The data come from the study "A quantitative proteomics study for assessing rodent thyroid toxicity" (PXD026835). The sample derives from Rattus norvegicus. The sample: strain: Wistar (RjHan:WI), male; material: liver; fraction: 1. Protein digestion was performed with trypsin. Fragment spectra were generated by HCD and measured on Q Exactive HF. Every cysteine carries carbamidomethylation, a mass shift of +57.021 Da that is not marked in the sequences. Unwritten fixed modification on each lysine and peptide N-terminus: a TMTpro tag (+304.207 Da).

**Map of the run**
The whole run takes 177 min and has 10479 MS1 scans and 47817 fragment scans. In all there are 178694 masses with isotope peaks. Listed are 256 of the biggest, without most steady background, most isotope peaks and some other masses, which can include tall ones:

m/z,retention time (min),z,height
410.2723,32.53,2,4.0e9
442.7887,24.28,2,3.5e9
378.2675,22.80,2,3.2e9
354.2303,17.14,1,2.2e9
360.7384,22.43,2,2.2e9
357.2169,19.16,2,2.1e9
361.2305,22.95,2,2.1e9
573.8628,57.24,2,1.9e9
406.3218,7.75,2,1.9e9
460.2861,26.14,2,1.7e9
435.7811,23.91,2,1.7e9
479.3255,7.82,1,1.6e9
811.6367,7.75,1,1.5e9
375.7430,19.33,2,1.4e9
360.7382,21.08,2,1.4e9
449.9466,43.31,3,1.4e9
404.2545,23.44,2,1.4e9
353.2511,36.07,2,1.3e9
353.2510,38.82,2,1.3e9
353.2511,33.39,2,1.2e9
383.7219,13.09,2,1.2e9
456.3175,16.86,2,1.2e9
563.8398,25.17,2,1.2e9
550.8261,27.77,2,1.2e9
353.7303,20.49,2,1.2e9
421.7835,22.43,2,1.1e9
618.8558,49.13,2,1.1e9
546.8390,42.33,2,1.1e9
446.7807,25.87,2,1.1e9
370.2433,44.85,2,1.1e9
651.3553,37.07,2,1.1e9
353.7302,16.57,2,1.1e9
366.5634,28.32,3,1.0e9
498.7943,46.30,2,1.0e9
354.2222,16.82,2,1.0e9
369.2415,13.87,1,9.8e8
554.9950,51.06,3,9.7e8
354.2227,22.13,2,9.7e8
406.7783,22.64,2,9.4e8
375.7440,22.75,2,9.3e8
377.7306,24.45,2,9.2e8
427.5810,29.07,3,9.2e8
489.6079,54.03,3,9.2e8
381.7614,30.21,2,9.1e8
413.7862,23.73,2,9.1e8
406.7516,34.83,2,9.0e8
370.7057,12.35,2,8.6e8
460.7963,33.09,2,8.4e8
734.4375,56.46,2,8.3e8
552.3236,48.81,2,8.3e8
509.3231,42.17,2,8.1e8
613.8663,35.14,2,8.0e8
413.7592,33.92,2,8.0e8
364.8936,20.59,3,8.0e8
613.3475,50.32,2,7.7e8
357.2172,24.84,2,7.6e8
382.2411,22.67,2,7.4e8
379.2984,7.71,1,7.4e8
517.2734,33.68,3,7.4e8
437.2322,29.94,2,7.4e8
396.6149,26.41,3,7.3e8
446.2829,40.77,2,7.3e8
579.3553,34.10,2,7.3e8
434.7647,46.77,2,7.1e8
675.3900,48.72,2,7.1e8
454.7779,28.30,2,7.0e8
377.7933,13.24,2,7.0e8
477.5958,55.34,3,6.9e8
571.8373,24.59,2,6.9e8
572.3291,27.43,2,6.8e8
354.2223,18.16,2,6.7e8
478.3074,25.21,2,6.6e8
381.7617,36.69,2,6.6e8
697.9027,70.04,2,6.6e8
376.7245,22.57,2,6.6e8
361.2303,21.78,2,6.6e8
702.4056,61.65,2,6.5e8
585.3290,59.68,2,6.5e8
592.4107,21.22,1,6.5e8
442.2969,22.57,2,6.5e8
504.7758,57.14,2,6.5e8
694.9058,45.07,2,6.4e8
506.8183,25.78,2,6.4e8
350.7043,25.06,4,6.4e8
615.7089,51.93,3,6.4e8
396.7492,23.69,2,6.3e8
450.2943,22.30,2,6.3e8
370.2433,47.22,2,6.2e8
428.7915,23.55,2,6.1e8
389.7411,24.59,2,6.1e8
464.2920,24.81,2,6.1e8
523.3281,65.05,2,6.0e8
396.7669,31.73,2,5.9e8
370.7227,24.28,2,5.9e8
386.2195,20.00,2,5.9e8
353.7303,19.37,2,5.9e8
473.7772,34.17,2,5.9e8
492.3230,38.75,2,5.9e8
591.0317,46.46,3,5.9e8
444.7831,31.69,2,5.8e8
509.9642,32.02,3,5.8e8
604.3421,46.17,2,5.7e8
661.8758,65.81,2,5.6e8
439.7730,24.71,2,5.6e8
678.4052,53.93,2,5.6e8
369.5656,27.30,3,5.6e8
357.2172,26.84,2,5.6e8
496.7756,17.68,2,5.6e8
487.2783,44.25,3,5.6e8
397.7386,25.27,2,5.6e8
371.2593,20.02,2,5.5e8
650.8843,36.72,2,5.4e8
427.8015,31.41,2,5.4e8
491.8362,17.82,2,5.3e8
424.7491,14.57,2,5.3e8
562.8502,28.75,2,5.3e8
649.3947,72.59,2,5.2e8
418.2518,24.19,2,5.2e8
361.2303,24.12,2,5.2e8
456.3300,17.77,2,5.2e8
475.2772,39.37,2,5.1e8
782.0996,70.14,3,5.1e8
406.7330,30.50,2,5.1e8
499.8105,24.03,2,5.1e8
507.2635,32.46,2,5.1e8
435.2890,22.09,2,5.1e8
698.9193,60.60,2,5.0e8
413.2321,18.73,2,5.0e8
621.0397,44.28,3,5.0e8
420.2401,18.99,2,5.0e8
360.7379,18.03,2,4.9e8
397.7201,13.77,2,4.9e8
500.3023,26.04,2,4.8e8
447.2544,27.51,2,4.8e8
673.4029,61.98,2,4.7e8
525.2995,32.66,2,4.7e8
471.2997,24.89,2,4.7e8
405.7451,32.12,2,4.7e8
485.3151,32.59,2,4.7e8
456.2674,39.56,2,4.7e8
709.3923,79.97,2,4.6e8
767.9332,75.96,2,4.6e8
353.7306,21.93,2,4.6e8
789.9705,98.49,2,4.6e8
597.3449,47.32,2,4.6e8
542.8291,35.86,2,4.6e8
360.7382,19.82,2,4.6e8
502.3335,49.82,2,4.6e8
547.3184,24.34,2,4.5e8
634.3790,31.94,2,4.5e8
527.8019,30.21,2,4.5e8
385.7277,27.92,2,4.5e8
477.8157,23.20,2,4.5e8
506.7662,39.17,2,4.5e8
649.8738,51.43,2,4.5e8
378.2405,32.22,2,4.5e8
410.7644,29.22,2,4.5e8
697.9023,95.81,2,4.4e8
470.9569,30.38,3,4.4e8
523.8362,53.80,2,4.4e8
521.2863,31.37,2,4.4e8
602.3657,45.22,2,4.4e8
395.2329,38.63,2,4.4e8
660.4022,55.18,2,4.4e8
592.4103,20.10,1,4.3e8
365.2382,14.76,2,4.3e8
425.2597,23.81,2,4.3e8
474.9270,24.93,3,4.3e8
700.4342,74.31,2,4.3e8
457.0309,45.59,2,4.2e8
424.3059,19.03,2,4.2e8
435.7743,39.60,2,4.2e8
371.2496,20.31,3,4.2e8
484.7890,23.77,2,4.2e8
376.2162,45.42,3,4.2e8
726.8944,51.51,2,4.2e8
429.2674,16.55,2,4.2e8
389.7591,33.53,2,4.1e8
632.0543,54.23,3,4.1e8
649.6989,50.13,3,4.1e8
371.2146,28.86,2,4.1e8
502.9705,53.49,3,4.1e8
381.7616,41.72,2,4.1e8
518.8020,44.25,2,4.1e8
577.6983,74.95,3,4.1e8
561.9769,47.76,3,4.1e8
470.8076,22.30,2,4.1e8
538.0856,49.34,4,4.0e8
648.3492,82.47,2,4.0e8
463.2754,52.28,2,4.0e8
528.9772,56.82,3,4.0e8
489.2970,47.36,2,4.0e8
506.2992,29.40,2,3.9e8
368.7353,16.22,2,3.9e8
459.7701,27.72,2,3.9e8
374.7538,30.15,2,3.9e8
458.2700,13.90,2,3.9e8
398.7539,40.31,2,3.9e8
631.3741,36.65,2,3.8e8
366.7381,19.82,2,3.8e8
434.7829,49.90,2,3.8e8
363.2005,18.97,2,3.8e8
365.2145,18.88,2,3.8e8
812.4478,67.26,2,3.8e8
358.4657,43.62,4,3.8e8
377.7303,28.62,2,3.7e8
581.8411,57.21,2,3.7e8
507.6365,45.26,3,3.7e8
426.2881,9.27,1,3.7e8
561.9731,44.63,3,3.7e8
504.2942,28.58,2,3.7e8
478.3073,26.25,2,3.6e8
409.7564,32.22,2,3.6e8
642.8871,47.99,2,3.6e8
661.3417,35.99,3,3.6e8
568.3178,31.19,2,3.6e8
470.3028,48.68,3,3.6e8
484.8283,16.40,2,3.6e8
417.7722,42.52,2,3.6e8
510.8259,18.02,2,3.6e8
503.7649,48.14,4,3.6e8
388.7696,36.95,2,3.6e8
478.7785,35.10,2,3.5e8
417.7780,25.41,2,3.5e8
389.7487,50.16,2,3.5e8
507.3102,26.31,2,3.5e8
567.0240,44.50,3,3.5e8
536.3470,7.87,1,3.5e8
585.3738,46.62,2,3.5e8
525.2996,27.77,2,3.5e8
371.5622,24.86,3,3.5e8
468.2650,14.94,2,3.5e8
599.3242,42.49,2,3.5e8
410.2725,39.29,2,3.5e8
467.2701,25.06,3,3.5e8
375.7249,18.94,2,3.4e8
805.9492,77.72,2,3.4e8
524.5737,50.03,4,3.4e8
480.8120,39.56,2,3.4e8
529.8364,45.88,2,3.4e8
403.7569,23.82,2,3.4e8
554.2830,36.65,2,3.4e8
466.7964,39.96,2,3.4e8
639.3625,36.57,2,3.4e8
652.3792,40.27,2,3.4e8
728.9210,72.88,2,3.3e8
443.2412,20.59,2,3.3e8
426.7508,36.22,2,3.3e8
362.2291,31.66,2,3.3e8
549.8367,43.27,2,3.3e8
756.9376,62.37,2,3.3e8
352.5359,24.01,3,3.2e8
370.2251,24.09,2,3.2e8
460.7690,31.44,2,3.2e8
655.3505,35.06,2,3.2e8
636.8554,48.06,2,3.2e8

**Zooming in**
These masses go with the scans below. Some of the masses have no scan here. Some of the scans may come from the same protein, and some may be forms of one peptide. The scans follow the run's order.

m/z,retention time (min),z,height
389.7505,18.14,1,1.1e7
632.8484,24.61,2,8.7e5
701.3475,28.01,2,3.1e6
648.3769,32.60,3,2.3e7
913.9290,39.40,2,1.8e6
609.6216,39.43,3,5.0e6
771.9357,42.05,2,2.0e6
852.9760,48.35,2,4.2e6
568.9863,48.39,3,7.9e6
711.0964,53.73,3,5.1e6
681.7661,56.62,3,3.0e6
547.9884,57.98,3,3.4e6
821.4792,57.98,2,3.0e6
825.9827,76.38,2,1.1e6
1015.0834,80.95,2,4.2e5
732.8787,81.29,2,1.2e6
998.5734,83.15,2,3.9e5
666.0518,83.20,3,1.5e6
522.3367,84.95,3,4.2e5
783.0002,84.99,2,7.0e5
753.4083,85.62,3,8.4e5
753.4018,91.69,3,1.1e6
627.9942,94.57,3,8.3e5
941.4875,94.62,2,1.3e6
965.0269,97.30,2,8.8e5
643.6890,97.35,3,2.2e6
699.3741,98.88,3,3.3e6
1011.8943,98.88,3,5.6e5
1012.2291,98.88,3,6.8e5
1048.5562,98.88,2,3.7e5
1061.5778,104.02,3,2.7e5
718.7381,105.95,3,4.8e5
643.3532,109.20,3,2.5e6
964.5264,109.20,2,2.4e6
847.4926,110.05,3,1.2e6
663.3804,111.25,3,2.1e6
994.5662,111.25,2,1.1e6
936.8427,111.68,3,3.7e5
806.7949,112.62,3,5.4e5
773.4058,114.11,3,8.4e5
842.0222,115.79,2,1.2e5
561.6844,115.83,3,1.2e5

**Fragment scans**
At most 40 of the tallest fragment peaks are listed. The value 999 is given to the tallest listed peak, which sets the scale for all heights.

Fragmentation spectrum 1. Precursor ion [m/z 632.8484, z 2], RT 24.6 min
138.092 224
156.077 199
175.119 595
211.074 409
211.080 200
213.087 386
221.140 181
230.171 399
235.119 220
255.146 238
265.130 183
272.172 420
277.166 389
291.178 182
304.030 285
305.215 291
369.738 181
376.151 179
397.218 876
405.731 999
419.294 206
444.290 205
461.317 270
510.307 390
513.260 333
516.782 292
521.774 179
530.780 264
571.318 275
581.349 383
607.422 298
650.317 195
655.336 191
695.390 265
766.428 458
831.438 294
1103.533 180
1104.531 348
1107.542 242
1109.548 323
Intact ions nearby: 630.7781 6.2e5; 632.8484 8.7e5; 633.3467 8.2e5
ID: EHHWVPR, very likely, 90%
From: Eukaryotic translation initiation factor 4 gamma 2 (Eif4g2, A0ABZ3NNC4)
Annotated peaks: 175.119 is y(1); 255.146 is y(2)-NH3; 272.172 is y(2); 305.215 is whole tag; 571.318 is b(2); 831.438 is y(6)

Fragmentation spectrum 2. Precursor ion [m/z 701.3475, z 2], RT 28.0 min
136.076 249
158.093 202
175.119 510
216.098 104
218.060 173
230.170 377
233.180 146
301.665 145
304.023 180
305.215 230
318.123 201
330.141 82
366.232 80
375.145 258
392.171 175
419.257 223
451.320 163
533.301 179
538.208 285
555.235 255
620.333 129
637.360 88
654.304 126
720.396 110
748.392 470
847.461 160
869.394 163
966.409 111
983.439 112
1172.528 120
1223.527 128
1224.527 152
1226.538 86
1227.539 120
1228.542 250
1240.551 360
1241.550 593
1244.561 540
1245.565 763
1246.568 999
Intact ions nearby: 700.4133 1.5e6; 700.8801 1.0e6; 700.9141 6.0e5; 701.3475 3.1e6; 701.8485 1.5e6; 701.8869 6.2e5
ID: NNSQVYGCR, near certain, 99%
From: Peroxisomal acyl-coenzyme A oxidase 3 (Acox3, Q63448)
Annotated peaks: 136.076 is immonium Y; 158.093 is y(1)-NH3; 175.119 is y(1); 305.215 is whole tag; 318.123 is y(2)-NH3; 330.141 is internal NSQ; 375.145 is y(3)-NH3; 392.171 is y(3); 419.257 is b(1); 533.301 is b(2); 538.208 is y(4)-NH3; 555.235 is y(4); 620.333 is b(3); 654.304 is y(5); 720.396 is a(4); 748.392 is b(4); 847.461 is b(5); 869.394 is y(7); 966.409 is y(8)-NH3; 983.439 is y(8)

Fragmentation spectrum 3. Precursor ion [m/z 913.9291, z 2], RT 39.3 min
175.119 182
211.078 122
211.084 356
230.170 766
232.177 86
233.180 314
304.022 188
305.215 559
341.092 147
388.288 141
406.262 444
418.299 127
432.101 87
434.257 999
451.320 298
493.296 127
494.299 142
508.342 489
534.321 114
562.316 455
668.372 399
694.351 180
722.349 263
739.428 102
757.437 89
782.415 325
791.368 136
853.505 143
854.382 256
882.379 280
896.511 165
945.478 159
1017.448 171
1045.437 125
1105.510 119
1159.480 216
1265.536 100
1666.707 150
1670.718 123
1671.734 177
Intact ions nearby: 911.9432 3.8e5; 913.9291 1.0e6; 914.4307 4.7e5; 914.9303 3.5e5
ID: EQCCYNCGK, near certain, 99%
From: CCHC-type zinc finger nucleic acid binding protein (Cnbp, P62634)
Annotated peaks: 305.215 is whole tag; 406.262 is a(1); 434.257 is b(1); 451.320 is y(1); 508.342 is y(2); 534.321 is a(2); 562.316 is b(2); 668.372 is y(3); 694.351 is a(3); 722.349 is b(3); 782.415 is y(4); 854.382 is a(4); 882.379 is b(4); 945.478 is y(5); 1017.448 is a(5); 1045.437 is b(5); 1105.510 is y(6); 1159.480 is b(6); 1265.536 is y(7)

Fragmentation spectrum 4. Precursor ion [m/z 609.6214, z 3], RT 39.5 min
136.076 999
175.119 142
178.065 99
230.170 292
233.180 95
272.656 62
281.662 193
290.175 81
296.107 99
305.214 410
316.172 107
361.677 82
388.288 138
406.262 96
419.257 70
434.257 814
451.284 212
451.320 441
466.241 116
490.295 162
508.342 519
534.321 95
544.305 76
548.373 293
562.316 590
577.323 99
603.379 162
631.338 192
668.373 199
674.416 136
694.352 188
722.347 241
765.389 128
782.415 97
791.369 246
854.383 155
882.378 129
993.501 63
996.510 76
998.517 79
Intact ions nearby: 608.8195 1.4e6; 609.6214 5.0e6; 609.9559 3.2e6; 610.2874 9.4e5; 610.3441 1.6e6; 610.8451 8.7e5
The same neutral mass as scan 3, at another charge and at about the same time. Shared peaks include that scan's b(1), b(2), b(3), b(4), y(1), y(2), y(3) and y(4).
ID: EQCCYNCGK, near certain, 99%
From: CCHC-type zinc finger nucleic acid binding protein (Cnbp, P62634)
Annotated peaks: 136.076 is immonium Y; 305.214 is whole tag; 406.262 is a(1); 434.257 is b(1); 451.320 is y(1); 508.342 is y(2); 534.321 is a(2); 544.305 is b(2)-H2O; 562.316 is b(2); 668.373 is y(3); 694.352 is a(3); 722.347 is b(3); 765.389 is y(4)-NH3; 782.415 is y(4); 854.383 is a(4); 882.378 is b(4)

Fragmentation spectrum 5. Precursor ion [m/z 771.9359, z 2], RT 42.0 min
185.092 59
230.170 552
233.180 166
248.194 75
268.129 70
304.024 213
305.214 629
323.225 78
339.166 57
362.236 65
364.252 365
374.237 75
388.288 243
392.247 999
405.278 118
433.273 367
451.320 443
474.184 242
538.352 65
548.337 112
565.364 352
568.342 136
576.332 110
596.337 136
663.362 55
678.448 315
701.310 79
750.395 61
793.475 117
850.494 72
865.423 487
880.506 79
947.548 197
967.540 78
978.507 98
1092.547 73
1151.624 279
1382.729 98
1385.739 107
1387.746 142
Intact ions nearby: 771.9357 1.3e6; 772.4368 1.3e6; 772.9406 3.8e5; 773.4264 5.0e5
ID: SPSSSDINK, near certain, 99%
From: Apolipoprotein B-100 (Apob, Q7TMA5)
Annotated peaks: 185.092 is internal PS; 305.214 is whole tag; 364.252 is a(1); 392.247 is b(1); 451.320 is y(1); 474.184 is internal PSSSD; 548.337 is a(3); 565.364 is y(2); 576.332 is b(3); 663.362 is b(4); 678.448 is y(3); 750.395 is b(5); 793.475 is y(4); 865.423 is b(6); 880.506 is y(5); 967.540 is y(6); 978.507 is b(7); 1092.547 is b(8); 1151.624 is y(8)

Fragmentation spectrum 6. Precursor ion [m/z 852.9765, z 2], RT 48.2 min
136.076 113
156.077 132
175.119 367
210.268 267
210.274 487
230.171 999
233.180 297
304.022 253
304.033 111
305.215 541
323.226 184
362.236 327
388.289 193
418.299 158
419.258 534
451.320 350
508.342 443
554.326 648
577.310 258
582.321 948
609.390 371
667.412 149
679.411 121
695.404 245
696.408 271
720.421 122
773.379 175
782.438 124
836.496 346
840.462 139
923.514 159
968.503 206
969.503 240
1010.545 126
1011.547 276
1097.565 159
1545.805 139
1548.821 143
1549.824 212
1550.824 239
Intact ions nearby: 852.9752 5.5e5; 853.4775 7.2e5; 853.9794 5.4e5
ID: GGYISGEQTGK, near certain, 99%
From: Peroxisomal acyl-coenzyme A oxidase 3 (Acox3, Q63448)
Annotated peaks: 136.076 is immonium Y; 305.215 is whole tag; 362.236 is b(1); 419.258 is b(2); 451.320 is y(1); 508.342 is y(2); 554.326 is a(3); 582.321 is b(3); 609.390 is y(3); 667.412 is a(4); 695.404 is b(4); 720.421 is y(4)-NH3; 782.438 is b(5); 923.514 is y(6); 968.503 is b(7); 969.503 is b(7) isotope; 1010.545 is y(7)

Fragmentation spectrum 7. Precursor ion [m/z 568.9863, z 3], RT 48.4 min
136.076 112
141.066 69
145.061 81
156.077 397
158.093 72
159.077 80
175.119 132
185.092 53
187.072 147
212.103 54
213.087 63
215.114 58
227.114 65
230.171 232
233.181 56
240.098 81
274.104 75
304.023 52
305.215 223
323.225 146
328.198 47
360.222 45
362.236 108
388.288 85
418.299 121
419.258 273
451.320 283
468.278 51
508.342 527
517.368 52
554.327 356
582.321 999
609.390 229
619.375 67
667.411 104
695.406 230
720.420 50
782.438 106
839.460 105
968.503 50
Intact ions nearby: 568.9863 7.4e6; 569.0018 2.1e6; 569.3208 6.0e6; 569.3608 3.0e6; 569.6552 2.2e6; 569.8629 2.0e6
The same neutral mass as scan 6, in a different charge state and at about the same time. Recurring here: that scan's b(2), b(3), b(4), b(5), b(7), y(1), y(2) and y(3).
ID: GGYISGEQTGK, near certain, 99%
From: Peroxisomal acyl-coenzyme A oxidase 3 (Acox3, Q63448)
Annotated peaks: 136.076 is immonium Y; 141.066 is internal TG-H2O; 145.061 is internal SG; 159.077 is internal TG; 187.072 is internal GE; 274.104 is internal SGE; 305.215 is whole tag; 360.222 is y(4)-H2O^2; 362.236 is b(1); 419.258 is b(2); 451.320 is y(1); 508.342 is y(2); 554.327 is a(3); 582.321 is b(3); 609.390 is y(3); 667.411 is a(4); 695.406 is b(4); 720.420 is y(4)-NH3; 782.438 is b(5); 839.460 is b(6); 968.503 is b(7)

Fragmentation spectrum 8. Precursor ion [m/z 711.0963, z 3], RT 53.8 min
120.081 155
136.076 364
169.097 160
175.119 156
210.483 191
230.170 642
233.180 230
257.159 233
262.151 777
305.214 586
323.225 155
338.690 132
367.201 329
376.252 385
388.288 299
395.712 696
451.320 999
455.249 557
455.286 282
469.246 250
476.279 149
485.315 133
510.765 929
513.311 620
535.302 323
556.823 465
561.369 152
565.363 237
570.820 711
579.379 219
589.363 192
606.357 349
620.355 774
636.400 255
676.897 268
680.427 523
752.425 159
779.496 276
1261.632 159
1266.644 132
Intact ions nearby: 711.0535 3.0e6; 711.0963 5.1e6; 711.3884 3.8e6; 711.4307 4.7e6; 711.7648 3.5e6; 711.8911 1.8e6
ID: GKDCAVIVTQK, near certain, 99%
From: Proteasome subunit alpha type-6 (Psma6, P60901)
Annotated peaks: 305.214 is whole tag; 451.320 is y(1); 455.286 is b(3)^2; 535.302 is b(4)^2; 561.369 is y(2)-H2O; 570.820 is b(5)^2; 579.379 is y(2); 620.355 is b(6)^2; 676.897 is b(7)^2; 680.427 is y(3); 779.496 is y(4)

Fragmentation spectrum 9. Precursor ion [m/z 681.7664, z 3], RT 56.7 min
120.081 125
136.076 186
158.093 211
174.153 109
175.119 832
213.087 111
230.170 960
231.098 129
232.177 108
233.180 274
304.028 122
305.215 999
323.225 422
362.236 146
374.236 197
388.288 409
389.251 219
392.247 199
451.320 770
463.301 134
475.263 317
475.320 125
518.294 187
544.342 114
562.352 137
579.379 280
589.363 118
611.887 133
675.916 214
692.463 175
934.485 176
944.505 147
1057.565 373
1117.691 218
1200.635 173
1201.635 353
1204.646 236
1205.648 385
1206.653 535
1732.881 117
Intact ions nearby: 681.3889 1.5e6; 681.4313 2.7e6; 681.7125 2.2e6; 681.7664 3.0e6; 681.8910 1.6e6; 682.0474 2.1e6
ID: STKPSLQIQK with an M+1 precursor, near certain, 99%
From: Apolipoprotein B-100 (Apob, Q7TMA5)
Annotated peaks: 305.215 is whole tag; 392.247 is b(1); 451.320 is y(1); 463.301 is b(3)^2; 562.352 is y(2)-NH3; 579.379 is y(2); 611.887 is b(6)^2; 675.916 is b(7)^2; 692.463 is y(3); 1117.691 is y(7)

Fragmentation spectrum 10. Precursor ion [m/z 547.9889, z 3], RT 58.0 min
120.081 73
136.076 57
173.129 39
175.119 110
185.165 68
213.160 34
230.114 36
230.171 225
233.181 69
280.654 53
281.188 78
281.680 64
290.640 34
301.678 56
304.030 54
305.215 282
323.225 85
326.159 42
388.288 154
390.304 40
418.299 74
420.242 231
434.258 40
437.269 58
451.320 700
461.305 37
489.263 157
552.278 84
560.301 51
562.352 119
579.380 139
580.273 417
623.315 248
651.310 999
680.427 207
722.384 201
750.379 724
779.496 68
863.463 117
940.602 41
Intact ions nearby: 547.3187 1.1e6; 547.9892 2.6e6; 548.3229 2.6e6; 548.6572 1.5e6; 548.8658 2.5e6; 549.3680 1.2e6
Relative to scan 8, this peptide measures about 489.32 Da lighter. Recurring here: that scan's y(1), y(2), y(3) and y(4).
ID: DCAVIVTQK, near certain, 99%
From: Proteasome subunit alpha type-6 (Psma6, P60901)
Annotated peaks: 185.165 is internal VI-CO; 213.160 is internal VI; 230.114 is internal TQ; 281.680 is y(2)-NH3^2; 305.215 is whole tag; 420.242 is b(1); 451.320 is y(1); 552.278 is a(2); 562.352 is y(2)-NH3; 579.380 is y(2); 580.273 is b(2); 623.315 is a(3); 651.310 is b(3); 680.427 is y(3); 722.384 is a(4); 750.379 is b(4); 779.496 is y(4); 863.463 is b(5)

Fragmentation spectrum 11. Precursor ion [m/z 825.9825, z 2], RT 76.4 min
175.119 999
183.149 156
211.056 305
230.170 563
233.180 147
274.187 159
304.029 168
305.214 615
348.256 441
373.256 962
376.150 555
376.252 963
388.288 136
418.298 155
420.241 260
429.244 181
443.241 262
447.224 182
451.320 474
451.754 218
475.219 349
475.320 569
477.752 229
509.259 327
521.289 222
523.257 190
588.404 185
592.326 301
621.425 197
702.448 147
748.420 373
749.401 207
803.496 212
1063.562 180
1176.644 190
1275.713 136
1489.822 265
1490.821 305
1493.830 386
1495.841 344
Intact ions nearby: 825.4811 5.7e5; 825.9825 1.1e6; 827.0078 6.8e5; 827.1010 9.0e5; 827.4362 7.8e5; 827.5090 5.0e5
ID: AVINTVPYDVVR with an M+1 precursor, near certain, 99%
From: Trimethyllysine dioxygenase, mitochondrial (Tmlhe, Q91ZW6)
Annotated peaks: 175.119 is y(1); 274.187 is y(2); 305.214 is whole tag; 348.256 is a(1); 373.256 is y(3); 376.150 is internal PYD; 376.252 is b(1); 475.219 is internal VPYD; 475.320 is b(2); 588.404 is b(3); 702.448 is b(4); 803.496 is b(5)

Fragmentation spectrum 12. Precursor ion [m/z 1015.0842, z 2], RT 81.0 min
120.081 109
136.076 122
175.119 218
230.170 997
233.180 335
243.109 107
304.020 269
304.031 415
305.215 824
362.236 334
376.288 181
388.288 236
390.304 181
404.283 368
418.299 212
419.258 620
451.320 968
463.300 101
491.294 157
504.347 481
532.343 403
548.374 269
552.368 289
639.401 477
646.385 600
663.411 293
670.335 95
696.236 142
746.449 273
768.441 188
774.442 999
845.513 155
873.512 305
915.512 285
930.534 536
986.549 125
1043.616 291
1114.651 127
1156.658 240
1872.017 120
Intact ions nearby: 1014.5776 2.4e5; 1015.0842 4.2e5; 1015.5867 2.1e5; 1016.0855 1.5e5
ID: GGINQVGLAFESTK, near certain, 99%
From: Apolipoprotein B-100 (Apob, Q7TMA5)
Annotated peaks: 120.081 is immonium F; 243.109 is internal NQ; 305.215 is whole tag; 362.236 is b(1); 419.258 is b(2); 451.320 is y(1); 504.347 is a(3); 532.343 is b(3); 552.368 is y(2); 639.401 is y(3); 646.385 is b(4); 746.449 is a(5); 768.441 is y(4); 774.442 is b(5); 845.513 is a(6); 873.512 is b(6); 915.512 is y(5); 930.534 is b(7); 986.549 is y(6); 1043.616 is b(8); 1114.651 is b(9); 1156.658 is y(8)

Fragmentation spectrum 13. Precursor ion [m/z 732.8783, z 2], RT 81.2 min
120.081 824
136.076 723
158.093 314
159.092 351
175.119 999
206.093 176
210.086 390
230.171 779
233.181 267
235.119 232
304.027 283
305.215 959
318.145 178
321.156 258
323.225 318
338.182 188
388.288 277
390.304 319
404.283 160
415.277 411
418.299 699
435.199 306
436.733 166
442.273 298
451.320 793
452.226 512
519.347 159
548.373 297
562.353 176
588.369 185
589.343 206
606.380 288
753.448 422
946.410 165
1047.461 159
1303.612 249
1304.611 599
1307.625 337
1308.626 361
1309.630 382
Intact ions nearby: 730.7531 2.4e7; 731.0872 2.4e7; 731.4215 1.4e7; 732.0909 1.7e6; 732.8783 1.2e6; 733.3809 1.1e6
ID: LTSFMENYR, near certain, 99%
From: Apolipoprotein B-100 (Apob, Q7TMA5)
Annotated peaks: 120.081 is immonium F; 136.076 is immonium Y; 158.093 is y(1)-NH3; 175.119 is y(1); 305.215 is whole tag; 321.156 is y(2)-NH3; 338.182 is y(2); 390.304 is a(1); 418.299 is b(1); 435.199 is y(3)-NH3; 452.226 is y(3); 519.347 is b(2); 588.369 is b(3)-H2O; 606.380 is b(3); 753.448 is b(4); 946.410 is y(7); 1047.461 is y(8)

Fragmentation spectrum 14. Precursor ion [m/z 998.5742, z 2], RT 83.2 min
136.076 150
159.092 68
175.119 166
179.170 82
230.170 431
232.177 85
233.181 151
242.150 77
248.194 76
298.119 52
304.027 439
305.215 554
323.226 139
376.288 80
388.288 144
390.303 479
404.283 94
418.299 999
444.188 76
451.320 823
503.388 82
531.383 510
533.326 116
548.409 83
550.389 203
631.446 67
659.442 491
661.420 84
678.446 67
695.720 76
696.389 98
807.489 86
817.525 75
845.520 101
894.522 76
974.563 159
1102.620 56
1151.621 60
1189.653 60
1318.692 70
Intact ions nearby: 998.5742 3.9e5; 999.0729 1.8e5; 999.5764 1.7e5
ID: LLQWEQSEQVK, near certain, 99%
From: Apolipoprotein B-100 (Apob, Q7TMA5)
Annotated peaks: 159.092 is immonium W; 242.150 is internal LQ; 305.215 is whole tag; 390.303 is a(1); 418.299 is b(1); 444.188 is internal QWE; 451.320 is y(1); 503.388 is a(2); 531.383 is b(2); 550.389 is y(2); 631.446 is a(3); 659.442 is b(3); 661.420 is y(3)-NH3; 678.446 is y(3); 807.489 is y(4); 817.525 is a(4); 845.520 is b(4); 894.522 is y(5); 974.563 is b(5); 1102.620 is b(6); 1151.621 is y(7); 1189.653 is b(7); 1318.692 is b(8)

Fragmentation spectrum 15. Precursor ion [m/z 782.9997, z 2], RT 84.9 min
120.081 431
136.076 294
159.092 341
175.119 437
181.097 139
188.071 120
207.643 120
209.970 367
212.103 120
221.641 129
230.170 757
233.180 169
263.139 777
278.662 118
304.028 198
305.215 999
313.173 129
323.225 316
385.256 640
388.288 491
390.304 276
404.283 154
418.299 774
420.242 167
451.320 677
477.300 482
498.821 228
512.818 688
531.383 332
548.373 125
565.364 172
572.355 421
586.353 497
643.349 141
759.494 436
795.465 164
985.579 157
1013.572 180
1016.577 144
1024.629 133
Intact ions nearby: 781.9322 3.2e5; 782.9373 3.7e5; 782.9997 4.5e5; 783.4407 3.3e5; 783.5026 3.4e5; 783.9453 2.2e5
ID: LILDIQNK, near certain, 99%
From: Apolipoprotein B-100 (Apob, Q7TMA5)
Annotated peaks: 305.215 is whole tag; 390.304 is a(1); 418.299 is b(1); 451.320 is y(1); 531.383 is b(2); 565.364 is y(2); 759.494 is b(4)

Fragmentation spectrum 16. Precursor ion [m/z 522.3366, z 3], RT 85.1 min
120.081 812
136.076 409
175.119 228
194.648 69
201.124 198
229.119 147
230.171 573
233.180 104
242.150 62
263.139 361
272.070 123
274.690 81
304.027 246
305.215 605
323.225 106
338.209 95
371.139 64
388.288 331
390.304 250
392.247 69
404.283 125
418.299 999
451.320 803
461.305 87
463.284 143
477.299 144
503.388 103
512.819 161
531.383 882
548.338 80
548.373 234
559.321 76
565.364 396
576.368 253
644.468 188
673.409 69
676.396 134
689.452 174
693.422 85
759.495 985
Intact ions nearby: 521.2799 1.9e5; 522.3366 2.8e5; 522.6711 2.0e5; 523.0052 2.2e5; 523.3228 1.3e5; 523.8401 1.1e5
Same neutral mass as scan 15, at another charge and at about the same time. The peaks in common include that scan's b(1), b(2), b(4), y(1) and y(2).
ID: LILDIQNK, near certain, 99%
From: Apolipoprotein B-100 (Apob, Q7TMA5)
Annotated peaks: 201.124 is internal LD-CO; 229.119 is internal LD; 242.150 is internal IQ; 305.215 is whole tag; 390.304 is a(1); 418.299 is b(1); 451.320 is y(1); 503.388 is a(2); 531.383 is b(2); 548.338 is y(2)-NH3; 565.364 is y(2); 644.468 is b(3); 676.396 is y(3)-NH3; 693.422 is y(3); 759.495 is b(4)

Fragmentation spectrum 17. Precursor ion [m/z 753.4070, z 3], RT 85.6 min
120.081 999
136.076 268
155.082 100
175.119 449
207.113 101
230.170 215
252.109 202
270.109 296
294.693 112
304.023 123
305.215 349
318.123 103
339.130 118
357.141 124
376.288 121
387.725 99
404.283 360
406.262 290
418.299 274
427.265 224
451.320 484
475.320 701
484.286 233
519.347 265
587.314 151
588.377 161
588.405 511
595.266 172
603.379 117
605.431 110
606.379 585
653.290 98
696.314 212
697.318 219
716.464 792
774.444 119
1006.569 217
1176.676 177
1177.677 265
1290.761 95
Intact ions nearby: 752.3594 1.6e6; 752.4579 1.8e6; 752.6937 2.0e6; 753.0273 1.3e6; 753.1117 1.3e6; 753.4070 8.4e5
ID: LGQNGLDNGFAMFHK with an M+1 precursor, very likely, 85%
From: Peroxisomal acyl-coenzyme A oxidase 3 (Acox3, Q63448)
Annotated peaks: 120.081 is immonium F; 294.693 is y(2)^2; 305.215 is whole tag; 418.299 is b(1); 451.320 is y(1); 475.320 is b(2); 588.377 is y(2); 603.379 is b(3); 774.444 is b(5)

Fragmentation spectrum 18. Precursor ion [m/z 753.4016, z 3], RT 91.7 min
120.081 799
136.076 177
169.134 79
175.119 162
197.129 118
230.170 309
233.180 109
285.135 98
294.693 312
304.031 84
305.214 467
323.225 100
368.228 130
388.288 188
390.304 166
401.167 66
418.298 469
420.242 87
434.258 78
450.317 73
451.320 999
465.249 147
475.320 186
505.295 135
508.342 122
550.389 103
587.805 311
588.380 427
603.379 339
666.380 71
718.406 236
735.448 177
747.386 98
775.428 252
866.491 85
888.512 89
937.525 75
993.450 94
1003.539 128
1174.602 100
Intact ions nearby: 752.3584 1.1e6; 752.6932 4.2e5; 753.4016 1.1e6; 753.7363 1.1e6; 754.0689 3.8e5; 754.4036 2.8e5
ID: LGQN(+0.98)GLDNGFAMFHK, near certain, 99%
From: Peroxisomal acyl-coenzyme A oxidase 3 (Acox3, Q63448)
Annotated peaks: 120.081 is immonium F; 285.135 is internal FH; 294.693 is y(2)^2; 305.214 is whole tag; 368.228 is y(3)^2; 390.304 is a(1); 401.167 is internal N(+0.98)GLD; 418.298 is b(1); 451.320 is y(1); 475.320 is b(2); 588.380 is y(2); 603.379 is b(3); 718.406 is b(4); 735.448 is y(3); 775.428 is b(5); 866.491 is y(4); 888.512 is b(6); 937.525 is y(5); 1003.539 is b(7); 1174.602 is b(9)

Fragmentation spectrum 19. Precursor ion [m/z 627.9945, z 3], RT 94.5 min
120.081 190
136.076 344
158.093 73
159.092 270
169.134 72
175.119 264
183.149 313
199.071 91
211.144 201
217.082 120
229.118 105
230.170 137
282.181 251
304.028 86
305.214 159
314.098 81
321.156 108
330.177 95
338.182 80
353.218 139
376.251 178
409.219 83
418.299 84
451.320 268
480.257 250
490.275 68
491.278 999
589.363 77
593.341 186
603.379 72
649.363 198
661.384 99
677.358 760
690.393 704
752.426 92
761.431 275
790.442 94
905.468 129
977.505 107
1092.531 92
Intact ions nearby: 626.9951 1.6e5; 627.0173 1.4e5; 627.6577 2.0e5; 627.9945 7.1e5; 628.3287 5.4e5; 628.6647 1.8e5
ID: ADWLDSEAPLAAYR, near certain, 99%
From: Peroxisomal acyl-coenzyme A oxidase 3 (Acox3, Q63448)
Annotated peaks: 136.076 is immonium Y; 158.093 is y(1)-NH3; 159.092 is immonium W; 175.119 is y(1); 183.149 is internal PL-CO; 199.071 is internal SE-H2O; 211.144 is internal PL; 217.082 is internal SE; 229.118 is internal LD; 282.181 is internal APL; 305.214 is whole tag; 321.156 is y(2)-NH3; 338.182 is y(2); 353.218 is internal APLA; 376.251 is b(1); 409.219 is y(3); 480.257 is y(4); 491.278 is b(2); 593.341 is y(5); 649.363 is a(3); 677.358 is b(3); 690.393 is y(6); 761.431 is y(7); 790.442 is b(4); 905.468 is b(5); 977.505 is y(9); 1092.531 is y(10)

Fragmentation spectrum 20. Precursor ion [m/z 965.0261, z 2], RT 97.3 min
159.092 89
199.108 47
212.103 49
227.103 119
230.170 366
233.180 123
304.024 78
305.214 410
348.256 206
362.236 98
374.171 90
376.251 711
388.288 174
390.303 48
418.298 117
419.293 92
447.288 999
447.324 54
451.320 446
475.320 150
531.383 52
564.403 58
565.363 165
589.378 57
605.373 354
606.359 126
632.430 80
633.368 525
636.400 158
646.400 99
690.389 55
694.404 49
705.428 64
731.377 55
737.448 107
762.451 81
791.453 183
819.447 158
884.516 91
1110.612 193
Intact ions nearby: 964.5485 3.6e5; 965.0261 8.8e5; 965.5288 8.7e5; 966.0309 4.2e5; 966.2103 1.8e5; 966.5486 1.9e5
ID: AAWWPEFTANK, near certain, 99%
From: Peroxisomal acyl-coenzyme A oxidase 3 (Acox3, Q63448)
Annotated peaks: 159.092 is immonium W; 199.108 is internal PE-CO; 227.103 is internal PE; 305.214 is whole tag; 348.256 is a(1); 374.171 is internal PEF; 376.251 is b(1); 419.293 is a(2); 447.288 is b(2); 451.320 is y(1); 565.363 is y(2); 605.373 is a(3); 633.368 is b(3); 636.400 is y(3); 737.448 is y(4); 791.453 is a(4); 819.447 is b(4); 884.516 is y(5); 1110.612 is y(7)

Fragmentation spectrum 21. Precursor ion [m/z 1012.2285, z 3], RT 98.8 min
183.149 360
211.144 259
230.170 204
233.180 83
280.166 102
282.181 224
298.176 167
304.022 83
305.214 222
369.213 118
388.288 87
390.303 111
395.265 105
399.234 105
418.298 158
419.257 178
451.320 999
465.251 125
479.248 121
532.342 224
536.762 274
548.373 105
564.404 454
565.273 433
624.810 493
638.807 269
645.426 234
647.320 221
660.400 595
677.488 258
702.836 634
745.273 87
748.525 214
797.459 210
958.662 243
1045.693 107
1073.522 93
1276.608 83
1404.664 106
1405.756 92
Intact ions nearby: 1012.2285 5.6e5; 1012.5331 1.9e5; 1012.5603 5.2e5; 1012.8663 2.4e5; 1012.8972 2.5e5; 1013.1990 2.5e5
ID: NLQHCDGFQPISTSVSPLALIK with an M+1 precursor, near certain, 99%
From: Apolipoprotein B-100 (Apob, Q7TMA5)
Annotated peaks: 183.149 is internal PI-CO; 211.144 is internal PI; 280.166 is internal PIS-H2O; 282.181 is internal PLA; 298.176 is internal PIS; 305.214 is whole tag; 369.213 is internal SPLA; 395.265 is internal PLAL; 399.234 is b(4)^2; 419.257 is b(1); 451.320 is y(1); 479.248 is b(5)^2; 532.342 is b(2); 536.762 is b(6)^2; 564.404 is y(2); 565.273 is b(7)^2; 638.807 is b(8)^2; 660.400 is b(3); 677.488 is y(3); 702.836 is b(9)^2; 748.525 is y(4); 797.459 is b(4); 958.662 is y(6); 1045.693 is y(7); 1276.608 is b(8); 1404.664 is b(9)

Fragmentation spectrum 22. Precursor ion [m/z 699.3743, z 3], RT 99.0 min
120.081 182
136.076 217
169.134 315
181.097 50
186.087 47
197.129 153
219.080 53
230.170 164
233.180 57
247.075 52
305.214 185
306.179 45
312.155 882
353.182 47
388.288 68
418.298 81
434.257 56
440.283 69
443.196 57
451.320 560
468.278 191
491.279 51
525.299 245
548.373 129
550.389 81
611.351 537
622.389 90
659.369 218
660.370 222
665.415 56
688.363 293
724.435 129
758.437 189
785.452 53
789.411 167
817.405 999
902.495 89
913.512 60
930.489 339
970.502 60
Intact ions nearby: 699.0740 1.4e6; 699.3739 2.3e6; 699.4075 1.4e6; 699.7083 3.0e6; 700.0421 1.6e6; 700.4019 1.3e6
ID: YGYEIPVDMLCK, near certain, 99%
From: Proteasome subunit alpha type-6 (Psma6, P60901)
Annotated peaks: 136.076 is immonium Y; 169.134 is internal PV-CO; 197.129 is internal PV; 219.080 is internal DM-CO; 247.075 is internal DM; 305.214 is whole tag; 306.179 is y(2)^2; 312.155 is internal PVD; 440.283 is a(1); 443.196 is internal PVDM; 451.320 is y(1); 468.278 is b(1); 525.299 is b(2); 611.351 is y(2); 660.370 is a(3); 688.363 is b(3); 724.435 is y(3); 789.411 is a(4); 817.405 is b(4); 902.495 is a(5); 930.489 is b(5); 970.502 is y(5)

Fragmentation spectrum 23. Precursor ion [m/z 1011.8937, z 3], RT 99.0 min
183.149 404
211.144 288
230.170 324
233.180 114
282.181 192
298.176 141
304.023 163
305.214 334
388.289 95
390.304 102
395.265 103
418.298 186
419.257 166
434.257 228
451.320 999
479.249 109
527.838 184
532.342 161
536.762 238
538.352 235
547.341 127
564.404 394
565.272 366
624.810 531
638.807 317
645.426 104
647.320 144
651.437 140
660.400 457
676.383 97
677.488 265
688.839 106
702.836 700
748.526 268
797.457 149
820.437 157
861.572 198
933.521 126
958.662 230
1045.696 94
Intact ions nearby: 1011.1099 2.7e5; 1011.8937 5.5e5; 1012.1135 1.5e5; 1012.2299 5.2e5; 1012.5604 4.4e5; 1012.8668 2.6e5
ID: NLQHCDGFQPISTSVSPLALIK, near certain, 99%
From: Apolipoprotein B-100 (Apob, Q7TMA5)
Annotated peaks: 183.149 is internal PI-CO; 211.144 is internal PI; 282.181 is internal PLA; 298.176 is internal PIS; 305.214 is whole tag; 395.265 is internal PLAL; 419.257 is b(1); 451.320 is y(1); 479.249 is b(5)^2; 532.342 is b(2); 536.762 is b(6)^2; 564.404 is y(2); 565.272 is b(7)^2; 638.807 is b(8)^2; 660.400 is b(3); 677.488 is y(3); 702.836 is b(9)^2; 748.526 is y(4); 797.457 is b(4); 958.662 is y(6); 1045.696 is y(7)

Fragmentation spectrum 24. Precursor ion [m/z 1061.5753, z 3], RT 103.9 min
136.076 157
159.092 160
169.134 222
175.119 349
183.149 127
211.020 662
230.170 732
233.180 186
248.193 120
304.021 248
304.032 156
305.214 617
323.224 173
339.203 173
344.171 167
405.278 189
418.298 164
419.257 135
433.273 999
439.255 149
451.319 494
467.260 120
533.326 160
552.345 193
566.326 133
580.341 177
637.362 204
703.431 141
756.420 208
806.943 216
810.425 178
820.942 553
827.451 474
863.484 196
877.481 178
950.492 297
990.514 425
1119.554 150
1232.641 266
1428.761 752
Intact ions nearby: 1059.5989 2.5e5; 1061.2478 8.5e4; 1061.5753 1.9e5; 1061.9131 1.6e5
ID: QFGPTDKEEIPVLEYPLQQWR with an M+1 precursor, near certain, 99%
From: Peroxisomal acyl-coenzyme A oxidase 3 (Acox3, Q63448)
Annotated peaks: 136.076 is immonium Y; 159.092 is immonium W; 175.119 is y(1); 305.214 is whole tag; 339.203 is internal PLQ; 344.171 is y(2)-NH3; 405.278 is a(1); 433.273 is b(1); 439.255 is internal EIPV; 467.260 is internal PLQQ; 552.345 is a(2); 580.341 is b(2); 637.362 is b(3); 756.420 is b(8)^2; 810.425 is y(6)-NH3; 820.942 is b(9)^2; 827.451 is y(6); 877.481 is b(10)^2; 950.492 is b(6); 990.514 is y(7); 1119.554 is y(8); 1232.641 is y(9); 1428.761 is y(11)

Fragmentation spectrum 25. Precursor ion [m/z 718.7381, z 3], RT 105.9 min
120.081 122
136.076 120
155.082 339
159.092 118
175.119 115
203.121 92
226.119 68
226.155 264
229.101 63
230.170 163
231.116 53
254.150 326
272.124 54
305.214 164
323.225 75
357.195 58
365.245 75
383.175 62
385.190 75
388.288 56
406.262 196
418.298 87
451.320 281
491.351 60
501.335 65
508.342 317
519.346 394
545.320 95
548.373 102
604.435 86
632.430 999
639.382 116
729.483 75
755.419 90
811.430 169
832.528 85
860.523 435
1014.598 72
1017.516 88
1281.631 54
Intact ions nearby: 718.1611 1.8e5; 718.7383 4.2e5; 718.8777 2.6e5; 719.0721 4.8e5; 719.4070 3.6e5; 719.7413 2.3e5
ID: TLLPMPGVMVGDMGK, near certain, 99%
From: Peroxisomal acyl-coenzyme A oxidase 3 (Acox3, Q63448)
Annotated peaks: 155.082 is internal PG; 203.121 is internal VM-CO; 229.101 is internal PM; 231.116 is internal VM; 254.150 is internal PGV; 272.124 is internal VGD; 305.214 is whole tag; 383.175 is internal PMPG; 385.190 is internal MPGV; 406.262 is b(1); 451.320 is y(1); 491.351 is a(2); 501.335 is b(2)-H2O; 508.342 is y(2); 519.346 is b(2); 604.435 is a(3); 632.430 is b(3); 639.382 is y(3); 729.483 is b(4); 811.430 is y(5); 832.528 is a(5); 860.523 is b(5); 1014.598 is b(7)

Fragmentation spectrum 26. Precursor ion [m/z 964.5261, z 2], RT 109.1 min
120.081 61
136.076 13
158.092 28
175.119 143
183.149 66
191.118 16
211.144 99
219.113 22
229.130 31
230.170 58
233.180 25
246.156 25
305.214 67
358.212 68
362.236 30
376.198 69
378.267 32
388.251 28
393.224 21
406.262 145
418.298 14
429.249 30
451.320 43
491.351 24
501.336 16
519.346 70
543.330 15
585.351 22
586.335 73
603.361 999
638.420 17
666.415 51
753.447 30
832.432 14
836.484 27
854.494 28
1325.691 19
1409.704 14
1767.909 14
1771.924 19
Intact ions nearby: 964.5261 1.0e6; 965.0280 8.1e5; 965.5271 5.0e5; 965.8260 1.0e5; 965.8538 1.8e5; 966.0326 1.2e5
ID: TIFSTLENDPLFAR, near certain, 99%
From: Peroxisomal acyl-coenzyme A oxidase 3 (Acox3, Q63448)
Annotated peaks: 120.081 is immonium F; 158.092 is y(1)-NH3; 175.119 is y(1); 183.149 is internal PL-CO; 191.118 is internal FA-CO; 211.144 is internal PL; 219.113 is internal FA; 229.130 is y(2)-NH3; 246.156 is y(2); 305.214 is whole tag; 358.212 is internal PLF; 376.198 is y(3)-NH3; 378.267 is a(1); 393.224 is y(3); 406.262 is b(1); 429.249 is internal PLFA; 491.351 is a(2); 501.336 is b(2)-H2O; 519.346 is b(2); 586.335 is y(5)-NH3; 603.361 is y(5); 638.420 is a(3); 666.415 is b(3); 753.447 is b(4); 832.432 is y(7); 836.484 is b(5)-H2O; 854.494 is b(5); 1325.691 is b(9); 1409.704 is y(12)

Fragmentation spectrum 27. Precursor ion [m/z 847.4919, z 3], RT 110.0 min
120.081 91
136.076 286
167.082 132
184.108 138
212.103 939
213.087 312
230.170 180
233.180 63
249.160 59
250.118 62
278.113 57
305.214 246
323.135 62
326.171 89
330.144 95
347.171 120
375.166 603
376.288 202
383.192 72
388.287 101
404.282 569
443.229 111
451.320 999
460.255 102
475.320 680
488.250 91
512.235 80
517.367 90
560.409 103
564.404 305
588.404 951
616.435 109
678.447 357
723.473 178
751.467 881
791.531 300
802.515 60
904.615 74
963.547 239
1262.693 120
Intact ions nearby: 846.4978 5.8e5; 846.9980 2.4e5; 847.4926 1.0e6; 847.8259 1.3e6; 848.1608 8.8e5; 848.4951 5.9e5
ID: VALYPDLGEPNYILNIK, near certain, 99%
From: Apolipoprotein B-100 (Apob, Q7TMA5)
Annotated peaks: 136.076 is immonium Y; 184.108 is internal PN-CO; 212.103 is internal PN; 213.087 is internal PD; 250.118 is internal NY-CO; 278.113 is internal NY; 305.214 is whole tag; 326.171 is internal PDL; 375.166 is internal PNY; 376.288 is a(1); 383.192 is internal PDLG; 404.282 is b(1); 451.320 is y(1); 475.320 is b(2); 488.250 is internal PNYI; 512.235 is internal PDLGE; 560.409 is a(3); 564.404 is y(2); 588.404 is b(3); 678.447 is y(3); 723.473 is a(4); 751.467 is b(4); 791.531 is y(4); 904.615 is y(5); 963.547 is b(6); 1262.693 is b(9)

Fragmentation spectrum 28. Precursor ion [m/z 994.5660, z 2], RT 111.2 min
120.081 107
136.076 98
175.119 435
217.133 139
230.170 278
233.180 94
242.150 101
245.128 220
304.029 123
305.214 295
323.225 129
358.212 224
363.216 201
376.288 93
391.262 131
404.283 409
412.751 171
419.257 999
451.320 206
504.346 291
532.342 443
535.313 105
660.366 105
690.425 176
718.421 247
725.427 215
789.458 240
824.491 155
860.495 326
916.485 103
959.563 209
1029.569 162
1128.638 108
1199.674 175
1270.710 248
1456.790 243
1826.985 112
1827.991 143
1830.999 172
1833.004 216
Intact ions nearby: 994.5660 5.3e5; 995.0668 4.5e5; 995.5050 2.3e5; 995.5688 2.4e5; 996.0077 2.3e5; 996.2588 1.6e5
ID: NLWAAVLQQSGVLER, near certain, 99%
From: Peroxisomal acyl-coenzyme A oxidase 3 (Acox3, Q63448)
Annotated peaks: 175.119 is y(1); 242.150 is internal LQ; 305.214 is whole tag; 391.262 is a(1); 419.257 is b(1); 504.346 is a(2); 532.342 is b(2); 660.366 is y(6); 690.425 is a(3); 718.421 is b(3); 789.458 is b(4); 860.495 is b(5); 916.485 is y(8); 959.563 is b(6); 1029.569 is y(9); 1128.638 is y(10); 1199.674 is y(11); 1270.710 is y(12); 1456.790 is y(13)

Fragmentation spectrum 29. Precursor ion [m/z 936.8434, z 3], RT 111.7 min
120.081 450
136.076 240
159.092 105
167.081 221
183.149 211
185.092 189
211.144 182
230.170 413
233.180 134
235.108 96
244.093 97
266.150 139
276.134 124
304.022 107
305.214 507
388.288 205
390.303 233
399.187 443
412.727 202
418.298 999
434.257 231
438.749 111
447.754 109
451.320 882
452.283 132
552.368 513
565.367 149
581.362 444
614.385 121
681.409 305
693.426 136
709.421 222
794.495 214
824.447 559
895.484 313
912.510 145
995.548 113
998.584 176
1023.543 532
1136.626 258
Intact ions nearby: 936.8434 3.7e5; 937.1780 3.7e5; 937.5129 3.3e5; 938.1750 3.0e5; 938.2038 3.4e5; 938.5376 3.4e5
ID: LYQDAQLPSVDFQGFLETK with an M+1 precursor, near certain, 99%
From: Trimethyllysine dioxygenase, mitochondrial (Tmlhe, Q91ZW6)
Annotated peaks: 120.081 is immonium F; 136.076 is immonium Y; 167.081 is internal PS-H2O; 183.149 is internal LP-CO; 185.092 is internal PS; 211.144 is internal LP; 244.093 is internal QD; 276.134 is internal FQ; 305.214 is whole tag; 390.303 is a(1); 399.187 is internal PSVD; 418.298 is b(1); 451.320 is y(1); 552.368 is y(2); 581.362 is b(2); 681.409 is y(3); 709.421 is b(3); 794.495 is y(4); 824.447 is b(4); 895.484 is b(5); 995.548 is a(6); 998.584 is y(6); 1023.543 is b(6); 1136.626 is b(7)

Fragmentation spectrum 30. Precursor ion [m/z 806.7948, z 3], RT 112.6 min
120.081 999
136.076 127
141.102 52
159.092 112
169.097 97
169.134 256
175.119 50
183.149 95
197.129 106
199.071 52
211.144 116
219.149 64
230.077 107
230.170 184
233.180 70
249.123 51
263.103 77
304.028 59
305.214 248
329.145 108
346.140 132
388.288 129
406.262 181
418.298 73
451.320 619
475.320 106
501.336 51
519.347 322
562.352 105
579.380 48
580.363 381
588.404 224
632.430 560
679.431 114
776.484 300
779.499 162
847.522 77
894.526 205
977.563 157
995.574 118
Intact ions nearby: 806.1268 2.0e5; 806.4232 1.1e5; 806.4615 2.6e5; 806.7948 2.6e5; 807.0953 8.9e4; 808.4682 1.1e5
ID: TILFDTFVNDVAPVEK with an M+2 precursor, near certain, 99%
From: Apolipoprotein B-100 (Apob, Q7TMA5)
Annotated peaks: 120.081 is immonium F; 141.102 is internal AP-CO; 169.097 is internal AP; 169.134 is internal PV-CO; 197.129 is internal PV; 230.077 is internal ND; 249.123 is internal TF; 263.103 is internal FD; 305.214 is whole tag; 329.145 is internal VND; 406.262 is b(1); 451.320 is y(1); 501.336 is b(2)-H2O; 519.347 is b(2); 562.352 is y(2)-H2O; 580.363 is y(2); 632.430 is b(3); 679.431 is y(3); 776.484 is y(4); 779.499 is b(4); 847.522 is y(5); 894.526 is b(5); 977.563 is b(6)-H2O; 995.574 is b(6)

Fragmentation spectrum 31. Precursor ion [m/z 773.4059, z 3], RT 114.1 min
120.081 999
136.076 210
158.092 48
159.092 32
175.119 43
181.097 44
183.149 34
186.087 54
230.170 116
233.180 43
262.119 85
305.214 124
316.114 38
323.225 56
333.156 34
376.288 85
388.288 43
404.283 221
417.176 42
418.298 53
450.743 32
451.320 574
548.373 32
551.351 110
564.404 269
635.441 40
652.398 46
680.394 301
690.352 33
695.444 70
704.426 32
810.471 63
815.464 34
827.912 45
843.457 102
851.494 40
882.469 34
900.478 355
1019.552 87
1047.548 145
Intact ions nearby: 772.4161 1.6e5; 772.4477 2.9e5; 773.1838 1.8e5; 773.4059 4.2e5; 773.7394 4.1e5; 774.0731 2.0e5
ID: VFEYGFFNAEDMLK, near certain, 99%
From: Peroxisomal acyl-coenzyme A oxidase 3 (Acox3, Q63448)
Annotated peaks: 120.081 is immonium F; 136.076 is immonium Y; 158.092 is internal NA-CO; 186.087 is internal NA; 262.119 is internal FN; 305.214 is whole tag; 316.114 is internal AED; 333.156 is internal FNA; 376.288 is a(1); 404.283 is b(1); 451.320 is y(1); 551.351 is b(2); 564.404 is y(2); 652.398 is a(3); 680.394 is b(3); 695.444 is y(3); 810.471 is y(4); 815.464 is a(4); 843.457 is b(4); 882.469 is b(5)-H2O; 900.478 is b(5); 1019.552 is a(6); 1047.548 is b(6)

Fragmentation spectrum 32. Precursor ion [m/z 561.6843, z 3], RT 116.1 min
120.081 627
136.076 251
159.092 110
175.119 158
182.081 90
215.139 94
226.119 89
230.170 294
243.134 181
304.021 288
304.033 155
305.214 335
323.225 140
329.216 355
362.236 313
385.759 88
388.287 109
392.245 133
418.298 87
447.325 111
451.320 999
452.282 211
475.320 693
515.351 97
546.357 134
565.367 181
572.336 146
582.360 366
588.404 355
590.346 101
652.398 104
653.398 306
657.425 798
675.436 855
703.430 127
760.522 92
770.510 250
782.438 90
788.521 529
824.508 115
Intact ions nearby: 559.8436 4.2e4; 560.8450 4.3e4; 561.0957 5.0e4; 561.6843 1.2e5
ID: GIISLLEAMK, near certain, 99%
From: Apolipoprotein B-100 (Apob, Q7TMA5)
Annotated peaks: 215.139 is internal LE-CO; 243.134 is internal LE; 305.214 is whole tag; 362.236 is b(1); 447.325 is a(2); 451.320 is y(1); 475.320 is b(2); 582.360 is y(2); 588.404 is b(3); 652.398 is y(9)-H2O^2; 653.398 is y(3); 657.425 is b(4)-H2O; 675.436 is b(4); 760.522 is a(5); 770.510 is b(5)-H2O; 782.438 is y(4); 788.521 is b(5)

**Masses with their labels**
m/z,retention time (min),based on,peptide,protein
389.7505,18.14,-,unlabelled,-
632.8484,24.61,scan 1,EHHWVPR,Eif4g2
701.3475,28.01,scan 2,NNSQVYGCR,Acox3
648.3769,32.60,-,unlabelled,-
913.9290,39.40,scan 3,EQCCYNCGK,Cnbp
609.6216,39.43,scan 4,EQCCYNCGK,Cnbp
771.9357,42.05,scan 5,SPSSSDINK,Apob
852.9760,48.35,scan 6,GGYISGEQTGK,Acox3
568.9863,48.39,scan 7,GGYISGEQTGK,Acox3
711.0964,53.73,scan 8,GKDCAVIVTQK,Psma6
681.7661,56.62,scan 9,STKPSLQIQK with an M+1 precursor,Apob
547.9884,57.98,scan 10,DCAVIVTQK,Psma6
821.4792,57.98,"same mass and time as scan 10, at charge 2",DCAVIVTQK,Psma6
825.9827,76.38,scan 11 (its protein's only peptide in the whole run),AVINTVPYDVVR with an M+1 precursor,Tmlhe (rests on one peptide)
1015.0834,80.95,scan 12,GGINQVGLAFESTK,Apob
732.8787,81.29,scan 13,LTSFMENYR,Apob
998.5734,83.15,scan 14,LLQWEQSEQVK,Apob
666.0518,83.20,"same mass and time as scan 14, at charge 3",LLQWEQSEQVK,Apob
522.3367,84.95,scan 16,LILDIQNK,Apob
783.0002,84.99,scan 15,LILDIQNK,Apob
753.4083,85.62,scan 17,LGQNGLDNGFAMFHK with an M+1 precursor,Acox3
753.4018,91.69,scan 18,LGQN(+0.98)GLDNGFAMFHK,Acox3
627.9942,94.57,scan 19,ADWLDSEAPLAAYR,Acox3
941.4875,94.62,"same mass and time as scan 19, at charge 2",ADWLDSEAPLAAYR,Acox3
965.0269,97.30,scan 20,AAWWPEFTANK,Acox3
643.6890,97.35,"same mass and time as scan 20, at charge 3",AAWWPEFTANK,Acox3
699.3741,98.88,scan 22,YGYEIPVDMLCK,Psma6
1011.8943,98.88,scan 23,NLQHCDGFQPISTSVSPLALIK,Apob
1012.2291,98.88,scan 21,NLQHCDGFQPISTSVSPLALIK with an M+1 precursor,Apob
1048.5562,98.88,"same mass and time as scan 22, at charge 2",YGYEIPVDMLCK,Psma6
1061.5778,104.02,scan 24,QFGPTDKEEIPVLEYPLQQWR with an M+1 precursor,Acox3
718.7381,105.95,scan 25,TLLPMPGVMVGDMGK,Acox3
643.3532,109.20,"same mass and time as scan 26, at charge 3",TIFSTLENDPLFAR,Acox3
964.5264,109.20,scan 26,TIFSTLENDPLFAR,Acox3
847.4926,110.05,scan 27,VALYPDLGEPNYILNIK,Apob
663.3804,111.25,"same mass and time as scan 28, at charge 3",NLWAAVLQQSGVLER,Acox3
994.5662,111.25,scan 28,NLWAAVLQQSGVLER,Acox3
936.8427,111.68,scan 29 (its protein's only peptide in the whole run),LYQDAQLPSVDFQGFLETK with an M+1 precursor,Tmlhe (rests on one peptide)
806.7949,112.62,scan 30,TILFDTFVNDVAPVEK with an M+2 precursor,Apob
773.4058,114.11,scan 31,VFEYGFFNAEDMLK,Acox3
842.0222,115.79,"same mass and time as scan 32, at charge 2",GIISLLEAMK,Apob
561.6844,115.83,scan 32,GIISLLEAMK,Apob

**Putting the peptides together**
- Scans 2, 6, 7, 17, 18, 19, 20, 24, 25, 26, 28 and 31: 10 peptides of Peroxisomal acyl-coenzyme A oxidase 3 (Acox3, Q63448). These scans cover residues 50-63, 85-98, 235-249, 251-265, 335-355, 506-519, 548-556, 610-620 and 665-690 of its 700 residues.
- Scans 5, 9, 12, 13, 14, 15, 16, 21, 23, 27, 30 and 32: 10 peptides of Apolipoprotein B-100 (Apob, Q7TMA5). These scans cover residues 128-144, 195-216, 288-301, 504-513, 530-545, 556-564, 568-578, 1080-1087, 2054-2063 and 2109-2117 of its 4743 residues.
- Scans 8, 10 and 22: 3 peptides of Proteasome subunit alpha type-6 (Psma6, P60901). These scans cover residues 44-54 and 105-116 of its 246 residues.
- Scans 11 and 29: 2 peptides of Trimethyllysine dioxygenase, mitochondrial (Tmlhe, Q91ZW6). These scans cover residues 156-174 and 339-350 of its 421 residues.